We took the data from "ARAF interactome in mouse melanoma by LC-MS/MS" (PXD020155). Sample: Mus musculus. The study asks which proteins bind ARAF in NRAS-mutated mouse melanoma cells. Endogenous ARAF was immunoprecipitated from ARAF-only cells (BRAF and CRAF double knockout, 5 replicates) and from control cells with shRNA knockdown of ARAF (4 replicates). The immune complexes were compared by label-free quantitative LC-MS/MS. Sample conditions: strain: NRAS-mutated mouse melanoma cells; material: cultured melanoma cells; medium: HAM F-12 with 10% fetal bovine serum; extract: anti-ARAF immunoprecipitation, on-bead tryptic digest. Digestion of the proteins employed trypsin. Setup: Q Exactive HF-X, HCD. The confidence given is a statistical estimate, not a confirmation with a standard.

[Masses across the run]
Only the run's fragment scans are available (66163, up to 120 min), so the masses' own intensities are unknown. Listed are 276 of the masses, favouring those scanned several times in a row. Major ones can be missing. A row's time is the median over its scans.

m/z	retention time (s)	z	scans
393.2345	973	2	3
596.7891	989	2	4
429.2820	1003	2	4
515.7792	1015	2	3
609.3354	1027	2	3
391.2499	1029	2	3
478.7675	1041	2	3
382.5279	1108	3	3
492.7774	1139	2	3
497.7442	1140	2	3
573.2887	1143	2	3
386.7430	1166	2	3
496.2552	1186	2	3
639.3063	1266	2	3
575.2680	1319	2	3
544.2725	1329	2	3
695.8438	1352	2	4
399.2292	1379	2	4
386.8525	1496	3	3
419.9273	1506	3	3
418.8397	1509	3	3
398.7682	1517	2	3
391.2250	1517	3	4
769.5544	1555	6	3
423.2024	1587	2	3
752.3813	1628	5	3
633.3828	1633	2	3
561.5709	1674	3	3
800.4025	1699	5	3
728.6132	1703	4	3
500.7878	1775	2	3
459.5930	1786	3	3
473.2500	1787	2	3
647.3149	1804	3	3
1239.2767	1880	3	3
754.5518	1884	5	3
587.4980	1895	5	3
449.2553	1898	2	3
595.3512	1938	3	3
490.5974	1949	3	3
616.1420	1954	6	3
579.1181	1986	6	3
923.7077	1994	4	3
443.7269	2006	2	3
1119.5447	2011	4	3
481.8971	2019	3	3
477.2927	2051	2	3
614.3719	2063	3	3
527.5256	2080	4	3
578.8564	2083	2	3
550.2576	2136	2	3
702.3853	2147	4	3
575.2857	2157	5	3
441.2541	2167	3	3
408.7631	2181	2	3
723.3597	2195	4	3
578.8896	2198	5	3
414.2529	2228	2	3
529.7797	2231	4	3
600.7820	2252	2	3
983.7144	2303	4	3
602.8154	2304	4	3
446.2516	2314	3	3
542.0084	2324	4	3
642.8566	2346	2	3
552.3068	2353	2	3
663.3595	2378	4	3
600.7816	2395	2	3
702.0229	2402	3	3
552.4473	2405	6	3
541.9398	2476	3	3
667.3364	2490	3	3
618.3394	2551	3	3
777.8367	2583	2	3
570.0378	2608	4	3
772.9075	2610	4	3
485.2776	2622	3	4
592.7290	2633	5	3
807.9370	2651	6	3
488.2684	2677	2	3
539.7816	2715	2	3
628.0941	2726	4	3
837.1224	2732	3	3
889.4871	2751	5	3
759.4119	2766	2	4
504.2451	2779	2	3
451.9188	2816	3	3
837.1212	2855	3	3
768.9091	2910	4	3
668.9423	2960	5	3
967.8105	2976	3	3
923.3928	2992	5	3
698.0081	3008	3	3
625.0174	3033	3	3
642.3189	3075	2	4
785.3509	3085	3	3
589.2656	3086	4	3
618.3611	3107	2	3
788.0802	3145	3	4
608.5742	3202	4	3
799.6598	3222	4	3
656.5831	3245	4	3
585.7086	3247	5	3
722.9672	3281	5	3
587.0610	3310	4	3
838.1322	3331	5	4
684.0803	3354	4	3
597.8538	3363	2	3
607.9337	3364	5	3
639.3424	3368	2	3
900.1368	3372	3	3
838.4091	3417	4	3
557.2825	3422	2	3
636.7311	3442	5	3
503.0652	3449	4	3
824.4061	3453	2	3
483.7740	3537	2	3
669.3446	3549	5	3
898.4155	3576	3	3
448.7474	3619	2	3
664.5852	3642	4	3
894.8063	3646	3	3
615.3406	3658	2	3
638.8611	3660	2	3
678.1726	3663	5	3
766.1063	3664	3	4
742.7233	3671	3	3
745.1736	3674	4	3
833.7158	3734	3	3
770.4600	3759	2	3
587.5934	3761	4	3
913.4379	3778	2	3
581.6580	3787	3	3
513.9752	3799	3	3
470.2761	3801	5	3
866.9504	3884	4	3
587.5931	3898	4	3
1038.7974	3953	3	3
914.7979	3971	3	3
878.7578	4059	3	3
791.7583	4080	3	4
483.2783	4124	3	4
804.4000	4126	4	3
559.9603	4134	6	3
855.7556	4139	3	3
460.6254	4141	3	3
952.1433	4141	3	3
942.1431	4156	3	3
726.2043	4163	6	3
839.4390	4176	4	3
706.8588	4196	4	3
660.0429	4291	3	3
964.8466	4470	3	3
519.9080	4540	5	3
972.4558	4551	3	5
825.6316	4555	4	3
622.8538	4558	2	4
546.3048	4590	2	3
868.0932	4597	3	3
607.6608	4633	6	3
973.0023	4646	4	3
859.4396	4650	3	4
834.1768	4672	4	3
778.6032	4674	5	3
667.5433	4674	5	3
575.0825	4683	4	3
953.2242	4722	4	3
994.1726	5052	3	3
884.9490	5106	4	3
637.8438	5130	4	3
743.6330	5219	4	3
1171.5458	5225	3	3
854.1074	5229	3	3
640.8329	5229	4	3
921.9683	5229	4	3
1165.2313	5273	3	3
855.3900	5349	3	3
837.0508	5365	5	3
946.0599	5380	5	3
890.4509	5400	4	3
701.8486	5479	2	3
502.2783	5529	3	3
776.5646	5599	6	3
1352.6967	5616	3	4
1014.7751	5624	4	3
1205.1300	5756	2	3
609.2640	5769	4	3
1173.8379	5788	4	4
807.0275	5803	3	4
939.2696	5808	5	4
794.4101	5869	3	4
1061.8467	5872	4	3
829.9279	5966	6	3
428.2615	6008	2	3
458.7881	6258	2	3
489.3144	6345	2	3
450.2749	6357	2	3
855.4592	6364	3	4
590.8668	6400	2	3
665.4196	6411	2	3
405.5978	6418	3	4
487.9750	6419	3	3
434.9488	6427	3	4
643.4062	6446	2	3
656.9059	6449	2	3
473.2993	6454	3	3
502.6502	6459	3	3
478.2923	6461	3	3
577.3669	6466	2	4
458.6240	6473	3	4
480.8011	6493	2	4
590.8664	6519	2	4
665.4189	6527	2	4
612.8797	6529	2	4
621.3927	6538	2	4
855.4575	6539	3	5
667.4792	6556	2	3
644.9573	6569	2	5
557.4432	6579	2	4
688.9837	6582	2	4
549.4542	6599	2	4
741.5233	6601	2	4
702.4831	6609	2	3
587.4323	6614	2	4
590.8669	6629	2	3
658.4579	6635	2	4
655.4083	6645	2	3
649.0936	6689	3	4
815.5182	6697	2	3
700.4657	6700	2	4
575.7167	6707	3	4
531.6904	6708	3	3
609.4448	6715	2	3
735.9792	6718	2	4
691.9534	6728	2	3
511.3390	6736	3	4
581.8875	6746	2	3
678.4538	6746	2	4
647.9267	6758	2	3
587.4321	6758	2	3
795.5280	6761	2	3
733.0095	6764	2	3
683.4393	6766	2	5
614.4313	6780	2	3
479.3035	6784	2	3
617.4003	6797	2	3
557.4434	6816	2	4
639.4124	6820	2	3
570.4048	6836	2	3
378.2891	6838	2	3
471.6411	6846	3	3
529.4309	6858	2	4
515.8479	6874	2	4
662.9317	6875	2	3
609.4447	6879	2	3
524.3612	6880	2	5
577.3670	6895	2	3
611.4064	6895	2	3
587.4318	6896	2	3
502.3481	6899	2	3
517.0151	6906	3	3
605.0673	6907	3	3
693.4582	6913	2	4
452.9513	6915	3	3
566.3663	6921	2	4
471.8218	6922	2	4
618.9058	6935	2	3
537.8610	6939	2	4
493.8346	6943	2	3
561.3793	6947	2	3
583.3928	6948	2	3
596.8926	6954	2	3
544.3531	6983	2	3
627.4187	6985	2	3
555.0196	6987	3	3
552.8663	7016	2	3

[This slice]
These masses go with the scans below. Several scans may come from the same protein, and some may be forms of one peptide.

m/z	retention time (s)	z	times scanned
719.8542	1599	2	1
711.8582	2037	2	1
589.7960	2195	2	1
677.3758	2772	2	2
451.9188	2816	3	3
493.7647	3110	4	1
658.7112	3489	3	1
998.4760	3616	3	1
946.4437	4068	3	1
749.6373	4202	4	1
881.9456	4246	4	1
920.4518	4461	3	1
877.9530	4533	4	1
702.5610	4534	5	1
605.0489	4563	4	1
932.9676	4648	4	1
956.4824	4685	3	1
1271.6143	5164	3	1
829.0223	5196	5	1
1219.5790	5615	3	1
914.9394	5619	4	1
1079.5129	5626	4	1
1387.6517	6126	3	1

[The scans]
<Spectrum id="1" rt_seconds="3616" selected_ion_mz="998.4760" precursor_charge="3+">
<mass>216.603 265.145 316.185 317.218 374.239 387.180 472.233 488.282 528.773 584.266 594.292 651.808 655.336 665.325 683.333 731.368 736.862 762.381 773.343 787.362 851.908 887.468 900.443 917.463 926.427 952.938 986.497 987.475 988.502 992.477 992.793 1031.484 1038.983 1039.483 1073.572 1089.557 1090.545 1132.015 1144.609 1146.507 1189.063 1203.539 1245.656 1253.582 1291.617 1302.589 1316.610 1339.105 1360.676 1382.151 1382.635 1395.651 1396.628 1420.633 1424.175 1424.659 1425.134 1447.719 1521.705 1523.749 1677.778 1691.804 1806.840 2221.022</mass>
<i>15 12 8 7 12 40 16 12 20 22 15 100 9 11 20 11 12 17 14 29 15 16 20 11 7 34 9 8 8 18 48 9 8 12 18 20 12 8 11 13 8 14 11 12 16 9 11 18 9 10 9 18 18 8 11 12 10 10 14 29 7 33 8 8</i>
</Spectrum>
Assignment: RRTDEDAVLMDGLTESDTASVNENGLGK - 0.99
Source protein: a variant or close relative of RNA-binding protein FXR1 (Fxr1, Q61584)
Peak labels: b4^2+ 265.15 | y3 317.22 | y4 374.24 | b6^2+ 387.18 | b8^2+ 472.23 | y5 488.28 | b9^2+ 528.77 | b10^2+ 594.29 | b11^2+ 651.81 | y7 731.37 | b13^2+ 736.86 | b6 773.34 | b15^2+ 851.91 | y9-NH3 900.44 | y9 917.46 | b8-NH3 926.43 | b17^2+ 952.94 | y10 988.50 | precursor-H2O^3+ 992.48 | precursor-NH3^3+ 992.79 | b19^2+ 1038.98 | b19^2+ isotope 1039.48 | y11 1089.56 | b21^2+ 1132.02 | b22^2+ 1189.06 | b23^2+ 1253.58 | y13 1291.62 | b11 1302.59 | b25^2+ 1339.11 | b26^2+ 1395.65 | y14 1420.63 | b27^2+ 1424.18 | y15 1521.71 | y17 1691.80 | y18 1806.84 | y22 2221.02

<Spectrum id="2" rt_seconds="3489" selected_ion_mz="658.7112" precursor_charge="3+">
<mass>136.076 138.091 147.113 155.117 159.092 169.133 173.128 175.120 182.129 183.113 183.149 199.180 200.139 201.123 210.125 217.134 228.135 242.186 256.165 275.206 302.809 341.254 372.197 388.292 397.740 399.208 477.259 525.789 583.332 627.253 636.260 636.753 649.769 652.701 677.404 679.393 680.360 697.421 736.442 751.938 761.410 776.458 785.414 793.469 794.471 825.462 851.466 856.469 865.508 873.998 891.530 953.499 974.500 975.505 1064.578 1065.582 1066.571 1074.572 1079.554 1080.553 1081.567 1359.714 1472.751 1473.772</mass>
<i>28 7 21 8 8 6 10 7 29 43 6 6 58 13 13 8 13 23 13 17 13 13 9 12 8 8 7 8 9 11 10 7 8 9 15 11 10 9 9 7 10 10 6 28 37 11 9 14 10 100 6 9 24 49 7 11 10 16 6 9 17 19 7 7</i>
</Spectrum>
Assignment: QVPFNEVRLPPPPDIKK - 0.99
Source protein: RNA-binding protein FXR1 (Fxr1, Q61584)
Peak labels: y1 147.11 | a2 200.14 | b2-H2O 210.13 | b2 228.14 | y2 275.21 | y3 388.29 | y7^2+ 397.74 | precursor-H2O^3+ 652.70 | y6 697.42 | y13^2+ 751.94 | y7-H2O 776.46 | b14-NH3^2+ 785.41 | y7 794.47 | y14^2+ 825.46 | y15^2+ 874.00 | y8 891.53 | b8-NH3 953.50 | b9-H2O 1065.58 | b9-NH3 1066.57
Looks chimeric with: LNRLPAAGVGDMVMATVKK, 3+, precursor 657.70. Ions: y6 677.40 | b7 736.44 | b8 793.47 | b11 1064.58 | y10 1079.55

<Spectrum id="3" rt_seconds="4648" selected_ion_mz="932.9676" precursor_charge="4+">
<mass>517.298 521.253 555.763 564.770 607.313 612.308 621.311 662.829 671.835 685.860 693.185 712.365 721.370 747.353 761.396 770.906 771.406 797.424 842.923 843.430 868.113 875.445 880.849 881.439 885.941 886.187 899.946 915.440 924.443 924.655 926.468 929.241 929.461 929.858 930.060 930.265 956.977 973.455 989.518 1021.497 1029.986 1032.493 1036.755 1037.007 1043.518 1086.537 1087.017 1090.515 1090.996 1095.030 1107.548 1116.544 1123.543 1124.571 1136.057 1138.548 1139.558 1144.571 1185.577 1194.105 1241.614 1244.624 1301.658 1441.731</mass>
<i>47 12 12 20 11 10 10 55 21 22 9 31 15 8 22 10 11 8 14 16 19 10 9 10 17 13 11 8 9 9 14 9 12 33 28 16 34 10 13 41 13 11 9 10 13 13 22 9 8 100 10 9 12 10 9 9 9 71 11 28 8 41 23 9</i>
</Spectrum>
Assignment: GFIKDVHEDSLTVVFENNWQPERQVPFNEVR - 0.99
Source protein: RNA-binding protein FXR1 (Fxr1, Q61584)
Peak labels: b9^2+ 521.25 | b10-H2O^2+ 555.76 | b10^2+ 564.77 | b11-H2O^2+ 612.31 | b11^2+ 621.31 | b12-H2O^2+ 662.83 | b12^2+ 671.84 | y11^2+ 685.86 | b13-H2O^2+ 712.37 | b13^2+ 721.37 | y6 761.40 | b14^2+ 770.91 | b14^2+ isotope 771.41 | b7 797.42 | y13^2+ 842.92 | y7-NH3 843.43 | y14^2+ 899.95 | b8 926.47 | y15^2+ 956.98 | y16^2+ 1021.50 | y17^2+ 1095.03 | y18-NH3^2+ 1136.06 | y18^2+ 1144.57 | b30^3+ 1185.58 | y19^2+ 1194.11 | b11 1241.61 | y20^2+ 1244.62 | b13 1441.73

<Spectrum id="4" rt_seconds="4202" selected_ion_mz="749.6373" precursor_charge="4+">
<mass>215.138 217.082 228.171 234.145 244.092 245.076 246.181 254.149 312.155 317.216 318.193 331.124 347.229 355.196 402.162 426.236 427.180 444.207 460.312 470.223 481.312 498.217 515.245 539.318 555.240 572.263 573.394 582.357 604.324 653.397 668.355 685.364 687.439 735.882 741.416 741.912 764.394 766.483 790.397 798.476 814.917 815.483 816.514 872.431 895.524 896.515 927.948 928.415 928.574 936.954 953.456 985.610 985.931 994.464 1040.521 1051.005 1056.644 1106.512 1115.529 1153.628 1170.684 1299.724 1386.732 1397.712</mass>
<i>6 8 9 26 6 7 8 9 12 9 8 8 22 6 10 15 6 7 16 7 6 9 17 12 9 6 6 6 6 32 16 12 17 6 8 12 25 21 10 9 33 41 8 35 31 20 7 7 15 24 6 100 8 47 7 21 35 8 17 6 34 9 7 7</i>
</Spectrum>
Assignment: KVPGVTAIELDEDTGTFRIYGESAEAVK - 0.99
Source protein: RNA-binding protein FXR1 (Fxr1, Q61584)
Peak labels: b2 228.17 | y2 246.18 | int. VPG 254.15 | y3 317.22 | int. PGVT 355.20 | int. PGVTA 426.24 | b5 481.31 | int. PGVTAI 539.32 | b6 582.36 | y6 604.32 | b7 653.40 | y12^2+ 685.36 | y13^2+ 735.88 | y14^2+ 764.39 | b8 766.48 | y8 790.40 | y15^2+ 814.92 | y16^2+ 872.43 | b9 895.52 | y17-H2O^2+ 927.95 | y17^2+ 936.95 | y9 953.46 | y18^2+ 994.46 | y19^2+ 1051.01 | y20^2+ 1115.53

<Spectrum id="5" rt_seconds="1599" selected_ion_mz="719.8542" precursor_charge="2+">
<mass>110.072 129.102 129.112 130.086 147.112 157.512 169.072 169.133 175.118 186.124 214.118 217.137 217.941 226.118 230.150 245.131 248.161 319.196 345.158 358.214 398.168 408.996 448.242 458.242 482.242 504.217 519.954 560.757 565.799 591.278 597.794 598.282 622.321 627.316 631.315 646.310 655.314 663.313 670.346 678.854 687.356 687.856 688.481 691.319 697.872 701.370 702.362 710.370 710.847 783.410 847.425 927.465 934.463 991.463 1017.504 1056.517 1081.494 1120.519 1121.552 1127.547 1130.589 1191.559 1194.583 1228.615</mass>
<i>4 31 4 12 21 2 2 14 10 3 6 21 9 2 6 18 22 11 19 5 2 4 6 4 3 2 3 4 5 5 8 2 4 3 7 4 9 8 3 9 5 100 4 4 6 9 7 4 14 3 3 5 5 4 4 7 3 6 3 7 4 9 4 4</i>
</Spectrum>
Assignment: LMLM[Oxidation]SRNEEATK - 0.99
Source protein: RNA-binding protein FXR1 (Fxr1, Q61584)
Peak labels: y1-H2O 129.10 | imm(R) 129.11 | y1-NH3 130.09 | y1 147.11 | a2 217.14 | y2-H2O 230.15 | b2 245.13 | y2 248.16 | y3 319.20 | b3 358.21 | y4 448.24 | b9^2+ 560.76 | y10^2+ 597.79 | y11-CH4SO^2+ 631.32 | y11^2+ 663.31 | precursor-CH4SO^2+ 687.86 | y6 691.32 | precursor-H2O^2+ 710.85 | y7 847.43 | b8-CH4SO 927.47 | y8 934.46 | b8 991.46 | b9-CH4SO 1056.52 | y9 1081.49 | b9 1120.52 | b10-CH4SO 1127.55 | b10 1191.56 | y10 1194.58

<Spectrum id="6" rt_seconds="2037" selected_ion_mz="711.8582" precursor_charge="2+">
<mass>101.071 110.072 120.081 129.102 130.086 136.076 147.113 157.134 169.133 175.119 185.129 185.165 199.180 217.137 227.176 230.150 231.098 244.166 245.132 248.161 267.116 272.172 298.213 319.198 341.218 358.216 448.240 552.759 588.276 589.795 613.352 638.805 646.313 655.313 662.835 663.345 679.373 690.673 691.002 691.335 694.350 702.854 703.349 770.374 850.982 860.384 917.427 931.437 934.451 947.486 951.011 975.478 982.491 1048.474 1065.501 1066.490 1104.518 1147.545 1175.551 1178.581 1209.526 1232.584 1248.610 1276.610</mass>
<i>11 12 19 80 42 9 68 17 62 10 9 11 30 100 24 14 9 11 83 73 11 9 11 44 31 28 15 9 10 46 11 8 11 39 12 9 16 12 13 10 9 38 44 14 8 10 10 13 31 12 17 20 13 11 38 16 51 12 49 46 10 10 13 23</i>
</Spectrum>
Compared with scan 5, the neutral mass is about 15.99 Da lighter. Shared peaks include that scan's b2, b3, y1, y2, y3, y4 and y8. Moved by the same mass, divided by the ion's charge: scan 5's b8 to 975.48, b9 to 1104.52, b9^2+ to 552.76, b10 to 1175.55, y9 to 1065.50.
Assignment: LMLMSRNEEATK - 0.99
Source protein: RNA-binding protein FXR1 (Fxr1, Q61584)
Peak labels: y1-H2O 129.10 | y1-NH3 130.09 | y1 147.11 | a2 217.14 | y2-H2O 230.15 | b2 245.13 | y2 248.16 | y3 319.20 | b3 358.22 | y4 448.24 | b9^2+ 552.76 | b10^2+ 588.28 | y10^2+ 589.80 | b11^2+ 638.81 | y11-H2O^2+ 646.31 | y11^2+ 655.31 | precursor-H2O^2+ 702.85 | precursor-NH3^2+ 703.35 | y8-NH3 917.43 | y8 934.45 | a8 947.49 | b8 975.48 | y9-NH3 1048.47 | y9 1065.50 | b9 1104.52 | b10 1175.55 | y10 1178.58 | a11 1248.61 | b11 1276.61

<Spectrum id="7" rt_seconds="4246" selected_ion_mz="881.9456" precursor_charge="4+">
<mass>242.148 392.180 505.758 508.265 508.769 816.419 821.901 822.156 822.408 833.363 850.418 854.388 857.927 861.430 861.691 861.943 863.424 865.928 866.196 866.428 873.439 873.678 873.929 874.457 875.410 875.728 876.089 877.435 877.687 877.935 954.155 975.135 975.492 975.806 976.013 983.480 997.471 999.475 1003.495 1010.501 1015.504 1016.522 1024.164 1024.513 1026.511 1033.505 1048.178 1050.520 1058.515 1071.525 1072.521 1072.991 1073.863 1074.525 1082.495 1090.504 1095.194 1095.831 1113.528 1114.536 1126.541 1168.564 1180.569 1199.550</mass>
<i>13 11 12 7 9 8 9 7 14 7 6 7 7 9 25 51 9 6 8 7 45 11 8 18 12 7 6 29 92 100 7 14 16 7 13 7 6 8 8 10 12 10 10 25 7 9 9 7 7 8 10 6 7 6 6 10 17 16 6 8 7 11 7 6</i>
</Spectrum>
Assignment: QLAAAFHEEFVVREDLM[Oxidation]GLAIGTHGSNIQQAR - 0.35
Source protein: RNA-binding protein FXR1 (Fxr1, Q61584), if the peptide is right
Peak labels: b2 242.15 | y9^2+ 505.76 | y15^3+ 508.27 | y7 816.42 | b8-H2O 850.42 | b15-NH3^2+ 863.42 | y8 873.44 | precursor-H2O^4+ 877.44 | precursor-NH3^4+ 877.69 | precursor-NH3^4+ isotope 877.94 | y26^3+ 975.14 | b9 997.47 | y9 1010.50 | y27^3+ 1024.16 | y29^3+ 1071.53 | y30^3+ 1095.19 | b20-H2O^2+ 1113.53 | b10-H2O 1126.54 | y11 1168.56

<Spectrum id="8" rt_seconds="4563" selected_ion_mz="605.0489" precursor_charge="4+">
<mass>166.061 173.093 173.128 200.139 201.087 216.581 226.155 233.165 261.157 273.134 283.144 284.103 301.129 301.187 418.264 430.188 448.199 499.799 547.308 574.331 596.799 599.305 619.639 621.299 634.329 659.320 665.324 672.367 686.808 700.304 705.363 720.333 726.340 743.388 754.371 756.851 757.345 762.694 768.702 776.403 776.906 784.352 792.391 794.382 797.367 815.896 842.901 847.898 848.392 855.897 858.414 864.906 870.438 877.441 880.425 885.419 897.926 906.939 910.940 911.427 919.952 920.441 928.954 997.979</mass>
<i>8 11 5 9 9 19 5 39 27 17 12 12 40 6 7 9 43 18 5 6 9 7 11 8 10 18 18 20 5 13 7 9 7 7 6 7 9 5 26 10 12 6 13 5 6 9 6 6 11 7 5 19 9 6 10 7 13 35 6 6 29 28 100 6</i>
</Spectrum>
Assignment: IFYHPETTQLMILSASEATVK with a calcium ion in place of two protons (+37.947 Da) (unlocalised) - 0.90
Source protein: RNA-binding protein FXR1 (Fxr1, Q61584)
Peak labels: a2 233.17 | b2 261.16 | y4 418.26 | int. FYH 448.20 | y5 547.31 | y18^3+ 665.32 | b11^2+ 700.30 | b12^2+ 756.85 | y20^3+ 768.70 | b14-H2O^2+ 847.90 | b14-NH3^2+ 848.39 | y16^2+ 880.43 | y17-H2O^2+ 919.95 | y17-NH3^2+ 920.44 | y17^2+ 928.95

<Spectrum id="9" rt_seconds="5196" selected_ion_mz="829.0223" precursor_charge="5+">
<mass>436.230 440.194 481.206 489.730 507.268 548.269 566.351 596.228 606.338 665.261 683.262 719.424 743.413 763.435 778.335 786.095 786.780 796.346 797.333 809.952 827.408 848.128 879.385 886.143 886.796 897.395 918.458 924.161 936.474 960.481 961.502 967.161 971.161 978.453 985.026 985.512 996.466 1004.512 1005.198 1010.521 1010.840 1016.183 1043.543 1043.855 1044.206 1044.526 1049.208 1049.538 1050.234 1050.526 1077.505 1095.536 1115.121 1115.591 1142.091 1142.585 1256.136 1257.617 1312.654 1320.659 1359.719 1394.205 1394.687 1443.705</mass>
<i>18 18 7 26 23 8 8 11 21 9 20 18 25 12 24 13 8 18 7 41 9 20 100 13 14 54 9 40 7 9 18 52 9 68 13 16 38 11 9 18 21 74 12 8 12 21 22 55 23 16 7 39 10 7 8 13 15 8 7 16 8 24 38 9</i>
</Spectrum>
Assignment: DVHEDSLTVVFENNWQPERQVPFNEVRLPPPPDIK - 0.90
Source protein: RNA-binding protein FXR1 (Fxr1, Q61584)
Peak labels: b8-H2O^2+ 440.19 | b4 481.21 | b9-H2O^2+ 489.73 | b10^2+ 548.27 | y10^2+ 566.35 | b5 596.23 | b6-H2O 665.26 | b6 683.26 | y19^3+ 743.41 | y7 763.44 | b7-H2O 778.34 | y20^3+ 786.10 | b7 796.35 | y14^2+ 809.95 | y21^3+ 848.13 | b8-H2O 879.39 | y22^3+ 886.14 | b8 897.40 | y23^3+ 924.16 | y24^3+ 967.16 | b9-H2O 978.45 | b9 996.47 | y25^3+ 1016.18 | y26^3+ 1049.21 | y26^3+ isotope 1049.54 | b10-H2O 1077.51 | b10 1095.54

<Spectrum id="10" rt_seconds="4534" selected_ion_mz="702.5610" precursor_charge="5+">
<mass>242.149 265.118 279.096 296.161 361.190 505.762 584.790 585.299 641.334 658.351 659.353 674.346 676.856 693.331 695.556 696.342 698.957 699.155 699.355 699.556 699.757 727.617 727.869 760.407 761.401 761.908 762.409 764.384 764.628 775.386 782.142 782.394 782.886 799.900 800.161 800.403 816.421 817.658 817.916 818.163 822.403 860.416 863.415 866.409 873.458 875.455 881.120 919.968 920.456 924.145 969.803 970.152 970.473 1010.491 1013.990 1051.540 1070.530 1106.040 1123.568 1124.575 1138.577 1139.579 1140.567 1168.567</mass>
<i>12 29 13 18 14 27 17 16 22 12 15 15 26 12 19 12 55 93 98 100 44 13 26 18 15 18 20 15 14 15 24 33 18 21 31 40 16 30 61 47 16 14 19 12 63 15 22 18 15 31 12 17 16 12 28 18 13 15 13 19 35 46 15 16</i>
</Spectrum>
Assignment: QLAAAFHEEFVVREDLMGLAIGTHGSNIQQAR - 0.90
Source protein: RNA-binding protein FXR1 (Fxr1, Q61584)
Peak labels: b2 242.15 | b3-NH3 296.16 | b7-H2O^2+ 361.19 | y9^2+ 505.76 | y11^2+ 584.79 | b6-NH3 585.30 | y12^2+ 641.33 | y13^2+ 676.86 | precursor-H2O^5+ 698.96 | precursor-NH3^5+ 699.16 | precursor-NH3^5+ isotope 699.36 | precursor-NH3^5+ 2nd isotope 699.56 | precursor-NH3^5+ 3rd isotope 699.76 | y15^2+ 761.91 | y15^2+ isotope 762.41 | y7 816.42 | b15-NH3^2+ 863.42 | y8 873.46 | y17-NH3^2+ 875.46 | y24^3+ 881.12 | b16-NH3^2+ 919.97 | y25^3+ 924.15 | b18-NH3^2+ 1013.99 | b19-NH3^2+ 1070.53 | b20-NH3^2+ 1106.04 | y21-H2O^2+ 1124.58 | y11 1168.57

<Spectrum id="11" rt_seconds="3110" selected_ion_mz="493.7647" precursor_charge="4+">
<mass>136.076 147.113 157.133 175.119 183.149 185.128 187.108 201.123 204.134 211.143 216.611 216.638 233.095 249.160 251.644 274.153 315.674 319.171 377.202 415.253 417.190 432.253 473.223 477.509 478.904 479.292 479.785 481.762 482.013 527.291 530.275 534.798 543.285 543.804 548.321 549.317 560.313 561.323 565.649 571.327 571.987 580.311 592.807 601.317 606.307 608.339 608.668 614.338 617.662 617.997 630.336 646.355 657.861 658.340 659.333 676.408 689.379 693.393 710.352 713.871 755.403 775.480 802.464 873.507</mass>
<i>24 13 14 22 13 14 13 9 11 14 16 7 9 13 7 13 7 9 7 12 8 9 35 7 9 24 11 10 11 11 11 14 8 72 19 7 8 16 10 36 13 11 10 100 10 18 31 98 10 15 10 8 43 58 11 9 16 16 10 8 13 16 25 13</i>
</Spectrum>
Assignment: MERLQIDEQLRQIGSR - 0.99
Source protein: a variant or close relative of RNA-binding protein FXR1 (Fxr1, Q61584)
Peak labels: y1 175.12 | a2 233.10 | y3 319.17 | b6-H2O^2+ 377.20 | y7^2+ 415.25 | b3 417.19 | y4 432.25 | int. ERLQ 527.29 | b4 530.28 | y9-H2O^2+ 534.80 | y5-NH3 543.29 | y9^2+ 543.80 | y5 560.31 | y14^3+ 571.33 | y10-NH3^2+ 592.81 | y10^2+ 601.32 | y15^3+ 614.34 | a5 630.34 | y11^2+ 657.86 | b5 658.34
Looks chimeric with: LALQALTEK, 2+, precursor 493.80. Ions: y1 147.11 | b2 185.13 | y5 561.32 | y6 689.38 | y7 802.46 | y8 873.51

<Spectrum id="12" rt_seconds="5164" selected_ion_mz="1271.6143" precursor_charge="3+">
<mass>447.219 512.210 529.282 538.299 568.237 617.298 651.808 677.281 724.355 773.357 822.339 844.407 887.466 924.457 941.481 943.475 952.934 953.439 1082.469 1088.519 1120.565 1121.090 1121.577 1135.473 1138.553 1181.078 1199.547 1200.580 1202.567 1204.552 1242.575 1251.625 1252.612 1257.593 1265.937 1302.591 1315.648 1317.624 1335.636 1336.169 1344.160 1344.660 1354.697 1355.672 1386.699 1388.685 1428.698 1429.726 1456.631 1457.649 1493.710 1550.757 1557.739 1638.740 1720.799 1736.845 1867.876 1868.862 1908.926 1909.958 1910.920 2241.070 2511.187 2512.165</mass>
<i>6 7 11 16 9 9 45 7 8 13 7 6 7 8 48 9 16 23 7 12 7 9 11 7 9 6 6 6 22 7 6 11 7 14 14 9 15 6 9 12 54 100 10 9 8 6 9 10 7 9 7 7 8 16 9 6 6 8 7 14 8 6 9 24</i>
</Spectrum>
Assignment: RRTDEDAVLMDGLTESDTASVNENGLVTVADYISR - 0.90
Source protein: a variant or close relative of RNA-binding protein FXR1 (Fxr1, Q61584)
Peak labels: b4 529.28 | y4 538.30 | b11^2+ 651.81 | y6 724.36 | b6 773.36 | b7 844.41 | b8 943.48 | b17^2+ 952.93 | b17^2+ isotope 953.44 | precursor-NH3^3+ 1265.94 | b11 1302.59 | y14 1550.76 | y24 2511.19

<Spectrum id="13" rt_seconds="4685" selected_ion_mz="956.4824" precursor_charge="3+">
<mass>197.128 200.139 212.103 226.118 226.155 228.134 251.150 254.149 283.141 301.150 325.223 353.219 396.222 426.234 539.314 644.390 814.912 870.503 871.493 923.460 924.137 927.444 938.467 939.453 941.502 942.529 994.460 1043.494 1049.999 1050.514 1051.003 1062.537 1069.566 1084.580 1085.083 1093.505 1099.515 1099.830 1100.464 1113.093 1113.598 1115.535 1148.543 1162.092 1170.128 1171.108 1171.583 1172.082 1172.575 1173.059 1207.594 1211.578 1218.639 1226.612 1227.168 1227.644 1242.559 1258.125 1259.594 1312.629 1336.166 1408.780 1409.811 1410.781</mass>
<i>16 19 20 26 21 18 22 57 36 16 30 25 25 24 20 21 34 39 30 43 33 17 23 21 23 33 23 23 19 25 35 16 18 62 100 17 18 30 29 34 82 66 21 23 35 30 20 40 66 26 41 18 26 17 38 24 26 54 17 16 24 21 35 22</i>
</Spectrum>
Relative to scan 4, this peptide measures about 128.09 Da lighter. The peaks in common include that scan's y15^2+, y18^2+, y19^2+ and y20^2+. Moved by the same mass: that scan's b5 to 353.22 (b4 here).
Assignment: VPGVTAIELDEDTGTFRIYGESAEAVK - 0.90
Source protein: RNA-binding protein FXR1 (Fxr1, Q61584)
Peak labels: b2 197.13 | a3 226.16 | b3 254.15 | a4 325.22 | b4 353.22 | int. PGVTA 426.23 | y15^2+ 814.91 | y26^3+ 923.46 | y18^2+ 994.46 | y19^2+ 1051.00 | y20^2+ 1115.54 | y21^2+ 1172.08 | y21^2+ isotope 1172.58 | y22^2+ 1207.59 | b23^2+ 1211.58 | y23^2+ 1258.13 | y25^2+ 1336.17

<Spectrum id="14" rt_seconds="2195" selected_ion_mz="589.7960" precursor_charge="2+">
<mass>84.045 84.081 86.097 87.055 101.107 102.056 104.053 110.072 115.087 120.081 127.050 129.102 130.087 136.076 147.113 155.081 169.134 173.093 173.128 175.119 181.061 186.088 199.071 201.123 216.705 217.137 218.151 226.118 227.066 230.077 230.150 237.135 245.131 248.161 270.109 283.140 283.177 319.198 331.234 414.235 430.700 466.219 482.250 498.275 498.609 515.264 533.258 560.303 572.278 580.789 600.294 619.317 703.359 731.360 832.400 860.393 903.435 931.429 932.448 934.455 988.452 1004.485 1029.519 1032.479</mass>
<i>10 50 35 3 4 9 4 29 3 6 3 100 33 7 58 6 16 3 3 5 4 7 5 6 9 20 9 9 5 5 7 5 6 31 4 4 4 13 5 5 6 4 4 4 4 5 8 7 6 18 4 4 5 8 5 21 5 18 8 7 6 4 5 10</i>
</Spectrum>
Against scan 6, this peptide measures about 244.12 Da lighter. Shared peaks include scan 6's b2, y1, y2, y3 and y8. Moved by the same mass, divided by the ion's charge: that scan's b9 to 860.39 (b7 here), b9^2+ to 430.70 (b7^2+ here), b10 to 931.43 (b8 here), b10^2+ to 466.22 (b8^2+ here), b11 to 1032.48 (b9 here).
Assignment: LMSRNEEATK - 0.99
Source protein: RNA-binding protein FXR1 (Fxr1, Q61584) (or a close relative)
Peak labels: imm(E-H2O) 84.05 | imm(K-NH3) 84.08 | imm(L/I) 86.10 | imm(N) 87.06 | imm(K) 101.11 | imm(E) 102.06 | imm(M) 104.05 | y1-H2O 129.10 | y1-NH3 130.09 | y1 147.11 | int. AT-H2O 155.08 | int. AT 173.09 | a2 217.14 | y2-H2O 230.15 | b2 245.13 | y2 248.16 | y3 319.20 | b7^2+ 430.70 | b8^2+ 466.22 | y9^2+ 533.26 | precursor-H2O^2+ 580.79 | a7 832.40 | b7 860.39 | a8 903.44 | b8 931.43 | y8 934.46 | a9 1004.49 | b9 1032.48

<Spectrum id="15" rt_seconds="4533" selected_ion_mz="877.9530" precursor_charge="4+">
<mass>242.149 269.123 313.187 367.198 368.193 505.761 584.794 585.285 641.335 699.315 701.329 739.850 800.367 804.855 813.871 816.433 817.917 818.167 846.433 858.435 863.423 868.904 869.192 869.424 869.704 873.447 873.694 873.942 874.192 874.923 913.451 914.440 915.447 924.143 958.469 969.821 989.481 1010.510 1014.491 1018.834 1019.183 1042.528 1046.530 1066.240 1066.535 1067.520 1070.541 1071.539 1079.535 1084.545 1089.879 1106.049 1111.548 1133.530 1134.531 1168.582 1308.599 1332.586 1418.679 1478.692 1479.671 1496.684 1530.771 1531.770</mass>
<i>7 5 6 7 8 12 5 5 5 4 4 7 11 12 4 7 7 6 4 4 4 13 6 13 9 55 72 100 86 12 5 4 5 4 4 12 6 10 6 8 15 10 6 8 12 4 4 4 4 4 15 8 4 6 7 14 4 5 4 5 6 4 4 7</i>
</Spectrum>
Same neutral mass as scan 10, at another charge and at about the same time. The peaks in common include that scan's b2, y7, y8, y9^2+, y11, y11^2+, y12^2+ and y25^3+.
Assignment: QLAAAFHEEFVVREDLMGLAIGTHGSNIQQAR - 0.90
Source protein: RNA-binding protein FXR1 (Fxr1, Q61584)
Peak labels: b2 242.15 | b3 313.19 | b4-NH3 367.20 | y9^2+ 505.76 | y11^2+ 584.79 | y12^2+ 641.34 | y7 816.43 | b15-NH3^2+ 863.42 | y8 873.45 | precursor-NH3^4+ 873.69 | precursor-NH3^4+ isotope 873.94 | precursor-NH3^4+ 2nd isotope 874.19 | y25^3+ 924.14 | y26^3+ 969.82 | y9 1010.51 | y27^3+ 1018.83 | y28^3+ 1042.53 | b19-NH3^2+ 1070.54 | y30^3+ 1089.88 | b20-NH3^2+ 1106.05 | y10 1111.55 | y11 1168.58

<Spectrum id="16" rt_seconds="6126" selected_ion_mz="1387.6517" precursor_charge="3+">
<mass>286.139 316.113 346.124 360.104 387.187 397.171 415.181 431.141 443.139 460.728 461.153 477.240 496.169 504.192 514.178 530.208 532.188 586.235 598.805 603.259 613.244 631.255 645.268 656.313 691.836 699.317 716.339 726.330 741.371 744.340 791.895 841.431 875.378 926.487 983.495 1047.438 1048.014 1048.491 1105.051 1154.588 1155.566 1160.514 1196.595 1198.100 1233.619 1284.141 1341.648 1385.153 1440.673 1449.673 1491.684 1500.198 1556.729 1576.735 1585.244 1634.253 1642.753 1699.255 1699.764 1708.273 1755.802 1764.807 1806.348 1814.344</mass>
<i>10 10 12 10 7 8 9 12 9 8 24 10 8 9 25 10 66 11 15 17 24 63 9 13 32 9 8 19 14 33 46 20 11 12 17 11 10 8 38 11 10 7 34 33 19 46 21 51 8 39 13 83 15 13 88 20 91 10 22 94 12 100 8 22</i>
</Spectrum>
Assignment: TDEDAVLMDGLTESDTASVNENGLVTVADYISRAESQSR as its M+2 isotope - 0.99
Source protein: a variant or close relative of RNA-binding protein FXR1 (Fxr1, Q61584)
Peak labels: int. DAV 286.14 | int. EDA 316.11 | b3 346.12 | int. DED 360.10 | int. DGLT 387.19 | int. EDAV 415.18 | int. DEDA 431.14 | b4-H2O 443.14 | y8^2+ 460.73 | b4 461.15 | y4 477.24 | a5 504.19 | b5-H2O 514.18 | b5 532.19 | y10^2+ 598.81 | a6 603.26 | b6-H2O 613.24 | b6 631.26 | y11^2+ 656.31 | y12^2+ 691.84 | a7 716.34 | b7-H2O 726.33 | y13^2+ 741.37 | b7 744.34 | y14^2+ 791.90 | y15^2+ 841.43 | b8 875.38 | y17^2+ 926.49 | y18^2+ 983.50 | b10 1047.44 | y19^2+ 1048.01 | y20^2+ 1105.05 | y21^2+ 1154.59 | b11 1160.51 | y10 1196.60 | y22^2+ 1198.10 | y23^2+ 1233.62 | y24^2+ 1284.14 | y25^2+ 1341.65 | y26^2+ 1385.15 | y27-H2O^2+ 1440.67 | y27^2+ 1449.67 | y28-NH3^2+ 1491.68 | y28^2+ 1500.20 | y29^2+ 1556.73 | y30-NH3^2+ 1576.74 | y30^2+ 1585.24 | y31-NH3^2+ 1634.25 | y31^2+ 1642.75 | y32-NH3^2+ 1699.76 | y32^2+ 1708.27 | y33-H2O^2+ 1755.80 | y33^2+ 1764.81 | y34^2+ 1814.34

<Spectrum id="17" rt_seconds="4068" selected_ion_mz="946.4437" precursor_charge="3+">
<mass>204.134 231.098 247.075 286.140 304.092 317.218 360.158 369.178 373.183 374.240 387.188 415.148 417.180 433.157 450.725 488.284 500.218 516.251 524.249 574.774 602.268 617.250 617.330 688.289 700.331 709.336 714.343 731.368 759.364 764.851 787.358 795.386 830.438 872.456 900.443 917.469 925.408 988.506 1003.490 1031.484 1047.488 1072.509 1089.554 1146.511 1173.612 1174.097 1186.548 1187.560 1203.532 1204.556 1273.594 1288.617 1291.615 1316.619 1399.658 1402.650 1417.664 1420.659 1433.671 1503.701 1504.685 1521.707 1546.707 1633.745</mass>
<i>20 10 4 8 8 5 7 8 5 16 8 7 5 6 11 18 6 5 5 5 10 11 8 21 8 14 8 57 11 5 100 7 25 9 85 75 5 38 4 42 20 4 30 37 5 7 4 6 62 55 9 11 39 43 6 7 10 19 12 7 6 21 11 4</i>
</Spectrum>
Compared with scan 1, this peptide measures about 156.10 Da lighter. Shared peaks include scan 1's y5, y7, y9, y10, y11, y13, y14 and y15. Shifted by that mass, divided by the ion's charge: that scan's b6 to 617.25 (b5 here), b9^2+ to 450.73 (b8^2+ here), b11 to 1146.51 (b10 here).
Assignment: RTDEDAVLMDGLTESDTASVNENGLGK - 0.99
Source protein: a variant or close relative of RNA-binding protein FXR1 (Fxr1, Q61584)
Peak labels: y2 204.13 | int. TE 231.10 | int. MD 247.08 | int. DAV 286.14 | y3 317.22 | int. LMD 360.16 | b3 373.18 | y4 374.24 | int. DGLT 387.19 | int. LMDG 417.18 | int. TESD 433.16 | b8^2+ 450.73 | y5 488.28 | b11^2+ 602.27 | b5 617.25 | y6 617.33 | b6 688.29 | b13-H2O^2+ 700.33 | b13^2+ 709.34 | y7-NH3 714.34 | y7 731.37 | a7 759.36 | b14-H2O^2+ 764.85 | b7 787.36 | y8 830.44 | b8 900.44 | y9 917.47 | b17^2+ 925.41 | y10 988.51 | a9 1003.49 | b9 1031.48 | y11 1089.55 | b10 1146.51 | y12-NH3 1187.56 | b11 1203.53 | y13-H2O 1273.59 | a12 1288.62 | y13 1291.62 | b12 1316.62 | b13-H2O 1399.66 | y14-H2O 1402.65 | b13 1417.66 | y14 1420.66 | y15-H2O 1503.70 | y15-NH3 1504.69 | y15 1521.71 | b14 1546.71 | b15 1633.75

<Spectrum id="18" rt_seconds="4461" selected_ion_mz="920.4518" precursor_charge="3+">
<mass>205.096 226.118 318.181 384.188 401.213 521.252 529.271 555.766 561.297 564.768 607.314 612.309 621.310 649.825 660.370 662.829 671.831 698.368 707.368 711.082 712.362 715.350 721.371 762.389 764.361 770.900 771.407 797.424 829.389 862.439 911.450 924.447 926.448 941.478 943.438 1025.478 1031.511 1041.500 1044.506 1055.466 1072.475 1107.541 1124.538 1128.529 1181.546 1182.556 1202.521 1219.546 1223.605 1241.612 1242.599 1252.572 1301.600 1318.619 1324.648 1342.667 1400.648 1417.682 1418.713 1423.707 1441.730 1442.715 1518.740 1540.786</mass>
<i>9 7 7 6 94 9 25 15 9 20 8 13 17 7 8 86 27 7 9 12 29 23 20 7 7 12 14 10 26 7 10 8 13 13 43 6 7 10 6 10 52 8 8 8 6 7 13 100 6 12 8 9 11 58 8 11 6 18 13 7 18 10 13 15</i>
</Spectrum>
Relative to scan 3, this peptide measures about 969.51 Da lighter. Shared peaks include that scan's b9^2+, b10^2+, b11, b11^2+, b12^2+, b13, b13^2+ and b14^2+.
Assignment: GFIKDVHEDSLTVVFENNWQPER - 0.99
Source protein: RNA-binding protein FXR1 (Fxr1, Q61584)
Peak labels: b2 205.10 | int. QP 226.12 | b3 318.18 | y3-NH3 384.19 | y3 401.21 | b9^2+ 521.25 | y4 529.27 | b10-H2O^2+ 555.77 | b5 561.30 | b10^2+ 564.77 | b11-H2O^2+ 612.31 | b11^2+ 621.31 | b6 660.37 | b12-H2O^2+ 662.83 | b12^2+ 671.83 | b13-H2O^2+ 712.36 | y5 715.35 | b13^2+ 721.37 | b14-NH3^2+ 762.39 | b14^2+ 770.90 | b14^2+ isotope 771.41 | b7 797.42 | y6 829.39 | y7 943.44 | b9 1041.50 | y8 1072.48 | b10 1128.53 | y9-NH3 1202.52 | y9 1219.55 | b11-H2O 1223.61 | b11 1241.61 | y10-NH3 1301.60 | y10 1318.62 | b12-H2O 1324.65 | b12 1342.67 | y11-NH3 1400.65 | y11 1417.68 | b13-H2O 1423.71 | b13 1441.73 | y12 1518.74 | b14 1540.79

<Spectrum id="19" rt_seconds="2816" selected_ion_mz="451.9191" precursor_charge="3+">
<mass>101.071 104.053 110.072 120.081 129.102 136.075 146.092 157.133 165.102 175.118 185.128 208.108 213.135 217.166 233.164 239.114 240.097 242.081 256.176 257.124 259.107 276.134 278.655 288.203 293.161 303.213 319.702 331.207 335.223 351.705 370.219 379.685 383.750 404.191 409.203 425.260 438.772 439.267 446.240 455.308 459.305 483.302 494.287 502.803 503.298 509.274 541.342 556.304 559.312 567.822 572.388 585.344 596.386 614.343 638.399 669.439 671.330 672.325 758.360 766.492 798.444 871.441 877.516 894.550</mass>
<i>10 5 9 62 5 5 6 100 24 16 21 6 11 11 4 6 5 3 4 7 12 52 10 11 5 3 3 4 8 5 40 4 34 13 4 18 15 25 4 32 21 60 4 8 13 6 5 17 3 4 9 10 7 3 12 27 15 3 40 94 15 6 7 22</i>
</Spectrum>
Assignment: RVNILSDMHLR - 0.99
Source protein: RNA-binding protein FXR1 (Fxr1, Q61584)
Peak labels: imm(M) 104.05 | imm(H) 110.07 | b2-NH3^2+ 120.08 | y1 175.12 | y3^2+ 213.14 | b2 256.18 | y4^2+ 278.66 | y2 288.20 | b3 370.22 | y6^2+ 379.69 | y3 425.26 | precursor-NH3^3+ 446.24 | a4 455.31 | b4 483.30 | y4 556.30 | b5 596.39 | y5 671.33 | y6 758.36 | b7 798.44 | y7 871.44

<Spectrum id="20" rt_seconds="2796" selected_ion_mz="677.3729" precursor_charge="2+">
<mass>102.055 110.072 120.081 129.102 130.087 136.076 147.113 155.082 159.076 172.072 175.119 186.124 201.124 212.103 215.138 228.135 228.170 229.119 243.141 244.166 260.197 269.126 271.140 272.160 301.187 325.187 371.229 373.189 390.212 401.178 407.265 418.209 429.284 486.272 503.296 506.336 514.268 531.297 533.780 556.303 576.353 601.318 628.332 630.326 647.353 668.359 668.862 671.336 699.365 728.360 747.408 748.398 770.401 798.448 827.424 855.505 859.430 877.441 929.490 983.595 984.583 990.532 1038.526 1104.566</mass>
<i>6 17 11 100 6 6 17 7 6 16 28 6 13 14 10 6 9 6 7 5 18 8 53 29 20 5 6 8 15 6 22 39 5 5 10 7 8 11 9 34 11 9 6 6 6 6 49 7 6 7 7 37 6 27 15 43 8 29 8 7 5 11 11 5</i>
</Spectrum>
The same neutral mass as scan 19, at another charge and at about the same time. The peaks in common include scan 19's b7, y1, y4 and y5.
Assignment: RVNILSDMHLR - 0.95
Source protein: RNA-binding protein FXR1 (Fxr1, Q61584)
Peak labels: imm(H) 110.07 | y1 175.12 | b9^2+ 533.78 | y4 556.30 | precursor-NH3^2+ 668.86 | y5 671.34 | b7 798.45 | b8 929.49
Looks chimeric with: VKGDLDAAGPNLEGDFKGPK, 3+, precursor 676.68. Ions: y1 147.11 | b2 228.17 | y2 244.17 | y3 301.19 | y4 429.28 | y5 576.35 | b6 628.33 | b7 699.37 | y7 748.40 | b8 770.40 | b9 827.42 | y8 877.44 | y9 990.53 | b11 1038.53 | y10 1104.57

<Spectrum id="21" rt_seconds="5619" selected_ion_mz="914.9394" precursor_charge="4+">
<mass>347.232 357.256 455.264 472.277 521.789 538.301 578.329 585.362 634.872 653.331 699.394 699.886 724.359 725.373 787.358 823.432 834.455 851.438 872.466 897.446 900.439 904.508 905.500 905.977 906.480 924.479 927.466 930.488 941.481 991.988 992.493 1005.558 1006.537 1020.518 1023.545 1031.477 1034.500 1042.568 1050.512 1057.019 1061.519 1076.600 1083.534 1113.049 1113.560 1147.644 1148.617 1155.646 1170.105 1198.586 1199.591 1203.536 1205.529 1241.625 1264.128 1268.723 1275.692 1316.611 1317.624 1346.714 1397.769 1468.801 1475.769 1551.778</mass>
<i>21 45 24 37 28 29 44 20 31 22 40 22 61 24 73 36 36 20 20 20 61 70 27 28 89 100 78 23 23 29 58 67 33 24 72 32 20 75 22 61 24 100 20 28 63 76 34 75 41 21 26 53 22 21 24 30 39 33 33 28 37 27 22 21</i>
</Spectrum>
Assignment: RTDEDAVLMDGLTESDTASVNENGLVTVADYISR - 0.90
Source protein: a variant or close relative of RNA-binding protein FXR1 (Fxr1, Q61584)
Peak labels: y4 538.30 | y5 653.33 | y6 724.36 | b7 787.36 | y7 823.43 | b8 900.44 | y8-H2O 906.48 | y8 924.48 | y9-NH3 1006.54 | y9 1023.55 | b9 1031.48 | b11 1203.54 | b12 1316.61 | b12 isotope 1317.62
Looks chimeric with: GIIRPGTAFELLEAQAATGYVIDPIK, 3+, precursor 915.17. Ions: y4 472.28 | y5 585.36 | y8 904.51 | y9 1005.56 | b10 1042.57 | y10 1076.60 | b11 1155.65 | y12 1275.69 | y14 1475.77

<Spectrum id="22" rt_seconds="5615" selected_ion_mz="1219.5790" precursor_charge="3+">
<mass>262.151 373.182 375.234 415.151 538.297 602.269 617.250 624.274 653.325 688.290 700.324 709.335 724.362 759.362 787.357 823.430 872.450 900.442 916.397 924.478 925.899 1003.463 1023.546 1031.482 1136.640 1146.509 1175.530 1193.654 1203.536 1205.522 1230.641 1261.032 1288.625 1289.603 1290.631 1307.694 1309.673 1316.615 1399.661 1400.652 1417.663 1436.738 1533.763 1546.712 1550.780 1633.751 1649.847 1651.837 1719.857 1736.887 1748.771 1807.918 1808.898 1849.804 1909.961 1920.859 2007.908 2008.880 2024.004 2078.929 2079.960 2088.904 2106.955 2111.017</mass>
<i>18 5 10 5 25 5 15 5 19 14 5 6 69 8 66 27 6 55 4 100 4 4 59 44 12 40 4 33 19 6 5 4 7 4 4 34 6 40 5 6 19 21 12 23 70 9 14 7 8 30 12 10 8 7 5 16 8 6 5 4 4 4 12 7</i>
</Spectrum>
The same neutral mass as scan 21, at another charge and at about the same time. Shared peaks include scan 21's b11, b12, y4, y5, y6, y7, y8 and y9.
Assignment: RTDEDAVLMDGLTESDTASVNENGLVTVADYISR - 0.99
Source protein: a variant or close relative of RNA-binding protein FXR1 (Fxr1, Q61584)
Peak labels: y2 262.15 | b3 373.18 | y3 375.23 | y4 538.30 | b11^2+ 602.27 | b5 617.25 | y5 653.33 | b6 688.29 | b13-H2O^2+ 700.32 | b13^2+ 709.34 | y6 724.36 | a7 759.36 | b7 787.36 | y7 823.43 | a8 872.45 | b8 900.44 | b17-H2O^2+ 916.40 | y8 924.48 | y9 1023.55 | b9 1031.48 | y10 1136.64 | b10 1146.51 | b22^2+ 1175.53 | y11 1193.65 | b11 1203.54 | a12 1288.63 | y12 1307.69 | b12 1316.62 | b13-H2O 1399.66 | b13 1417.66 | y13 1436.74 | y14-NH3 1533.76 | b14 1546.71 | y14 1550.78 | b15 1633.75 | y15 1649.85 | y16-NH3 1719.86 | y16 1736.89 | b16 1748.77 | y17 1807.92 | b17 1849.80 | b18 1920.86 | y19 2024.00 | b20 2106.96 | y20 2111.02

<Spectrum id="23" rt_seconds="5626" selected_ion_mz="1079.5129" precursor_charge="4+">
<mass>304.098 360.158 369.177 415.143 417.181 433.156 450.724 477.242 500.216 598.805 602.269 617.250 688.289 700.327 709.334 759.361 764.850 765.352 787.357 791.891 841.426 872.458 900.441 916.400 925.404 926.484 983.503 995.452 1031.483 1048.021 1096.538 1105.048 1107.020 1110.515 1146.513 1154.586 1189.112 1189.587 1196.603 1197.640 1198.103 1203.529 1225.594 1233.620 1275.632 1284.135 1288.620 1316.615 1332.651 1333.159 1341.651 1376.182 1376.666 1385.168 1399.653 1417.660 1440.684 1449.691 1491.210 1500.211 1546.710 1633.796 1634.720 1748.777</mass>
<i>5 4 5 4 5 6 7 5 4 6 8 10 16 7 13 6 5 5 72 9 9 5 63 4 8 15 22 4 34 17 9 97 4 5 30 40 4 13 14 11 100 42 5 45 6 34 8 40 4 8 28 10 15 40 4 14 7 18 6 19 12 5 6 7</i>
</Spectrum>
Compared with scan 21, this peptide measures about 658.29 Da heavier. Recurring here: that scan's b7, b8, b9, b11 and b12. Shifted by that mass: that scan's y4 to 1196.60 (y10 here).
Assignment: RTDEDAVLMDGLTESDTASVNENGLVTVADYISRAESQSR - 0.99
Source protein: a variant or close relative of RNA-binding protein FXR1 (Fxr1, Q61584)
Peak labels: int. MDG 304.10 | int. LMD 360.16 | int. LMDG 417.18 | int. TESD 433.16 | b8^2+ 450.72 | y4 477.24 | y10^2+ 598.81 | b11^2+ 602.27 | b5 617.25 | b6 688.29 | b13-H2O^2+ 700.33 | b13^2+ 709.33 | a7 759.36 | b14-H2O^2+ 764.85 | b14-H2O^2+ isotope 765.35 | b7 787.36 | y14^2+ 791.89 | y15^2+ 841.43 | b8 900.44 | b17-H2O^2+ 916.40 | b17^2+ 925.40 | y17^2+ 926.48 | y18^2+ 983.50 | b9 1031.48 | y19^2+ 1048.02 | y20-NH3^2+ 1096.54 | y20^2+ 1105.05 | b10 1146.51 | y21^2+ 1154.59 | y22-NH3^2+ 1189.59 | y10 1196.60 | y22^2+ 1198.10 | b11 1203.53 | y23^2+ 1233.62 | y24-NH3^2+ 1275.63 | y24^2+ 1284.14 | a12 1288.62 | b12 1316.62 | y25-H2O^2+ 1332.65 | y25-H2O^2+ isotope 1333.16 | y25^2+ 1341.65 | y26-NH3^2+ 1376.67 | y26^2+ 1385.17 | b13-H2O 1399.65 | b13 1417.66 | y27-H2O^2+ 1440.68 | y27^2+ 1449.69 | y28-H2O^2+ 1491.21 | y28^2+ 1500.21 | b14 1546.71 | b16 1748.78

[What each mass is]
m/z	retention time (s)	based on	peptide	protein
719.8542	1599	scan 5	LMLM[Oxidation]SRNEEATK	Fxr1
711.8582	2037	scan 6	LMLMSRNEEATK	Fxr1
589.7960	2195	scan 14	LMSRNEEATK	Fxr1 (or a close relative)
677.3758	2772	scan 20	RVNILSDMHLR	Fxr1
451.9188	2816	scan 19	RVNILSDMHLR	Fxr1
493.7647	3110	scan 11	MERLQIDEQLRQIGSR	a variant or close relative of Fxr1
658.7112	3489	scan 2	QVPFNEVRLPPPPDIKK	Fxr1
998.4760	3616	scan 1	RRTDEDAVLMDGLTESDTASVNENGLGK	a variant or close relative of Fxr1
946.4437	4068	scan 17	RTDEDAVLMDGLTESDTASVNENGLGK	a variant or close relative of Fxr1
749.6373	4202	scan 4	KVPGVTAIELDEDTGTFRIYGESAEAVK	Fxr1
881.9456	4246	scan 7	QLAAAFHEEFVVREDLM[Oxidation]GLAIGTHGSNIQQAR (only a guess)	Fxr1, if the peptide is right
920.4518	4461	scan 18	GFIKDVHEDSLTVVFENNWQPER	Fxr1
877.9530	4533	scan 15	QLAAAFHEEFVVREDLMGLAIGTHGSNIQQAR	Fxr1
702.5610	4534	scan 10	QLAAAFHEEFVVREDLMGLAIGTHGSNIQQAR	Fxr1
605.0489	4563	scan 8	IFYHPETTQLMILSASEATVK + a calcium ion in place of two protons (+37.947 Da) (site open)	Fxr1
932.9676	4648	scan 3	GFIKDVHEDSLTVVFENNWQPERQVPFNEVR	Fxr1
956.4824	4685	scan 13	VPGVTAIELDEDTGTFRIYGESAEAVK	Fxr1
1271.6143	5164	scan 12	RRTDEDAVLMDGLTESDTASVNENGLVTVADYISR	a variant or close relative of Fxr1
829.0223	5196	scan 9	DVHEDSLTVVFENNWQPERQVPFNEVRLPPPPDIK	Fxr1
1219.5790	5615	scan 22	RTDEDAVLMDGLTESDTASVNENGLVTVADYISR	a variant or close relative of Fxr1
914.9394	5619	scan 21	RTDEDAVLMDGLTESDTASVNENGLVTVADYISR	a variant or close relative of Fxr1
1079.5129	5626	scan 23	RTDEDAVLMDGLTESDTASVNENGLVTVADYISRAESQSR	a variant or close relative of Fxr1
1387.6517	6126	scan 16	TDEDAVLMDGLTESDTASVNENGLVTVADYISRAESQSR as its M+2 isotope	a variant or close relative of Fxr1

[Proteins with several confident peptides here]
- Scans 1, 2, 3, 4, 5, 6, 8, 9, 10, 11, 12, 13, 14, 15, 16, 17, 18, 19, 20, 21, 22 and 23: 18 peptides of RNA-binding protein FXR1 (Fxr1, Q61584) or of its close relatives. Scan 7 may belong here too.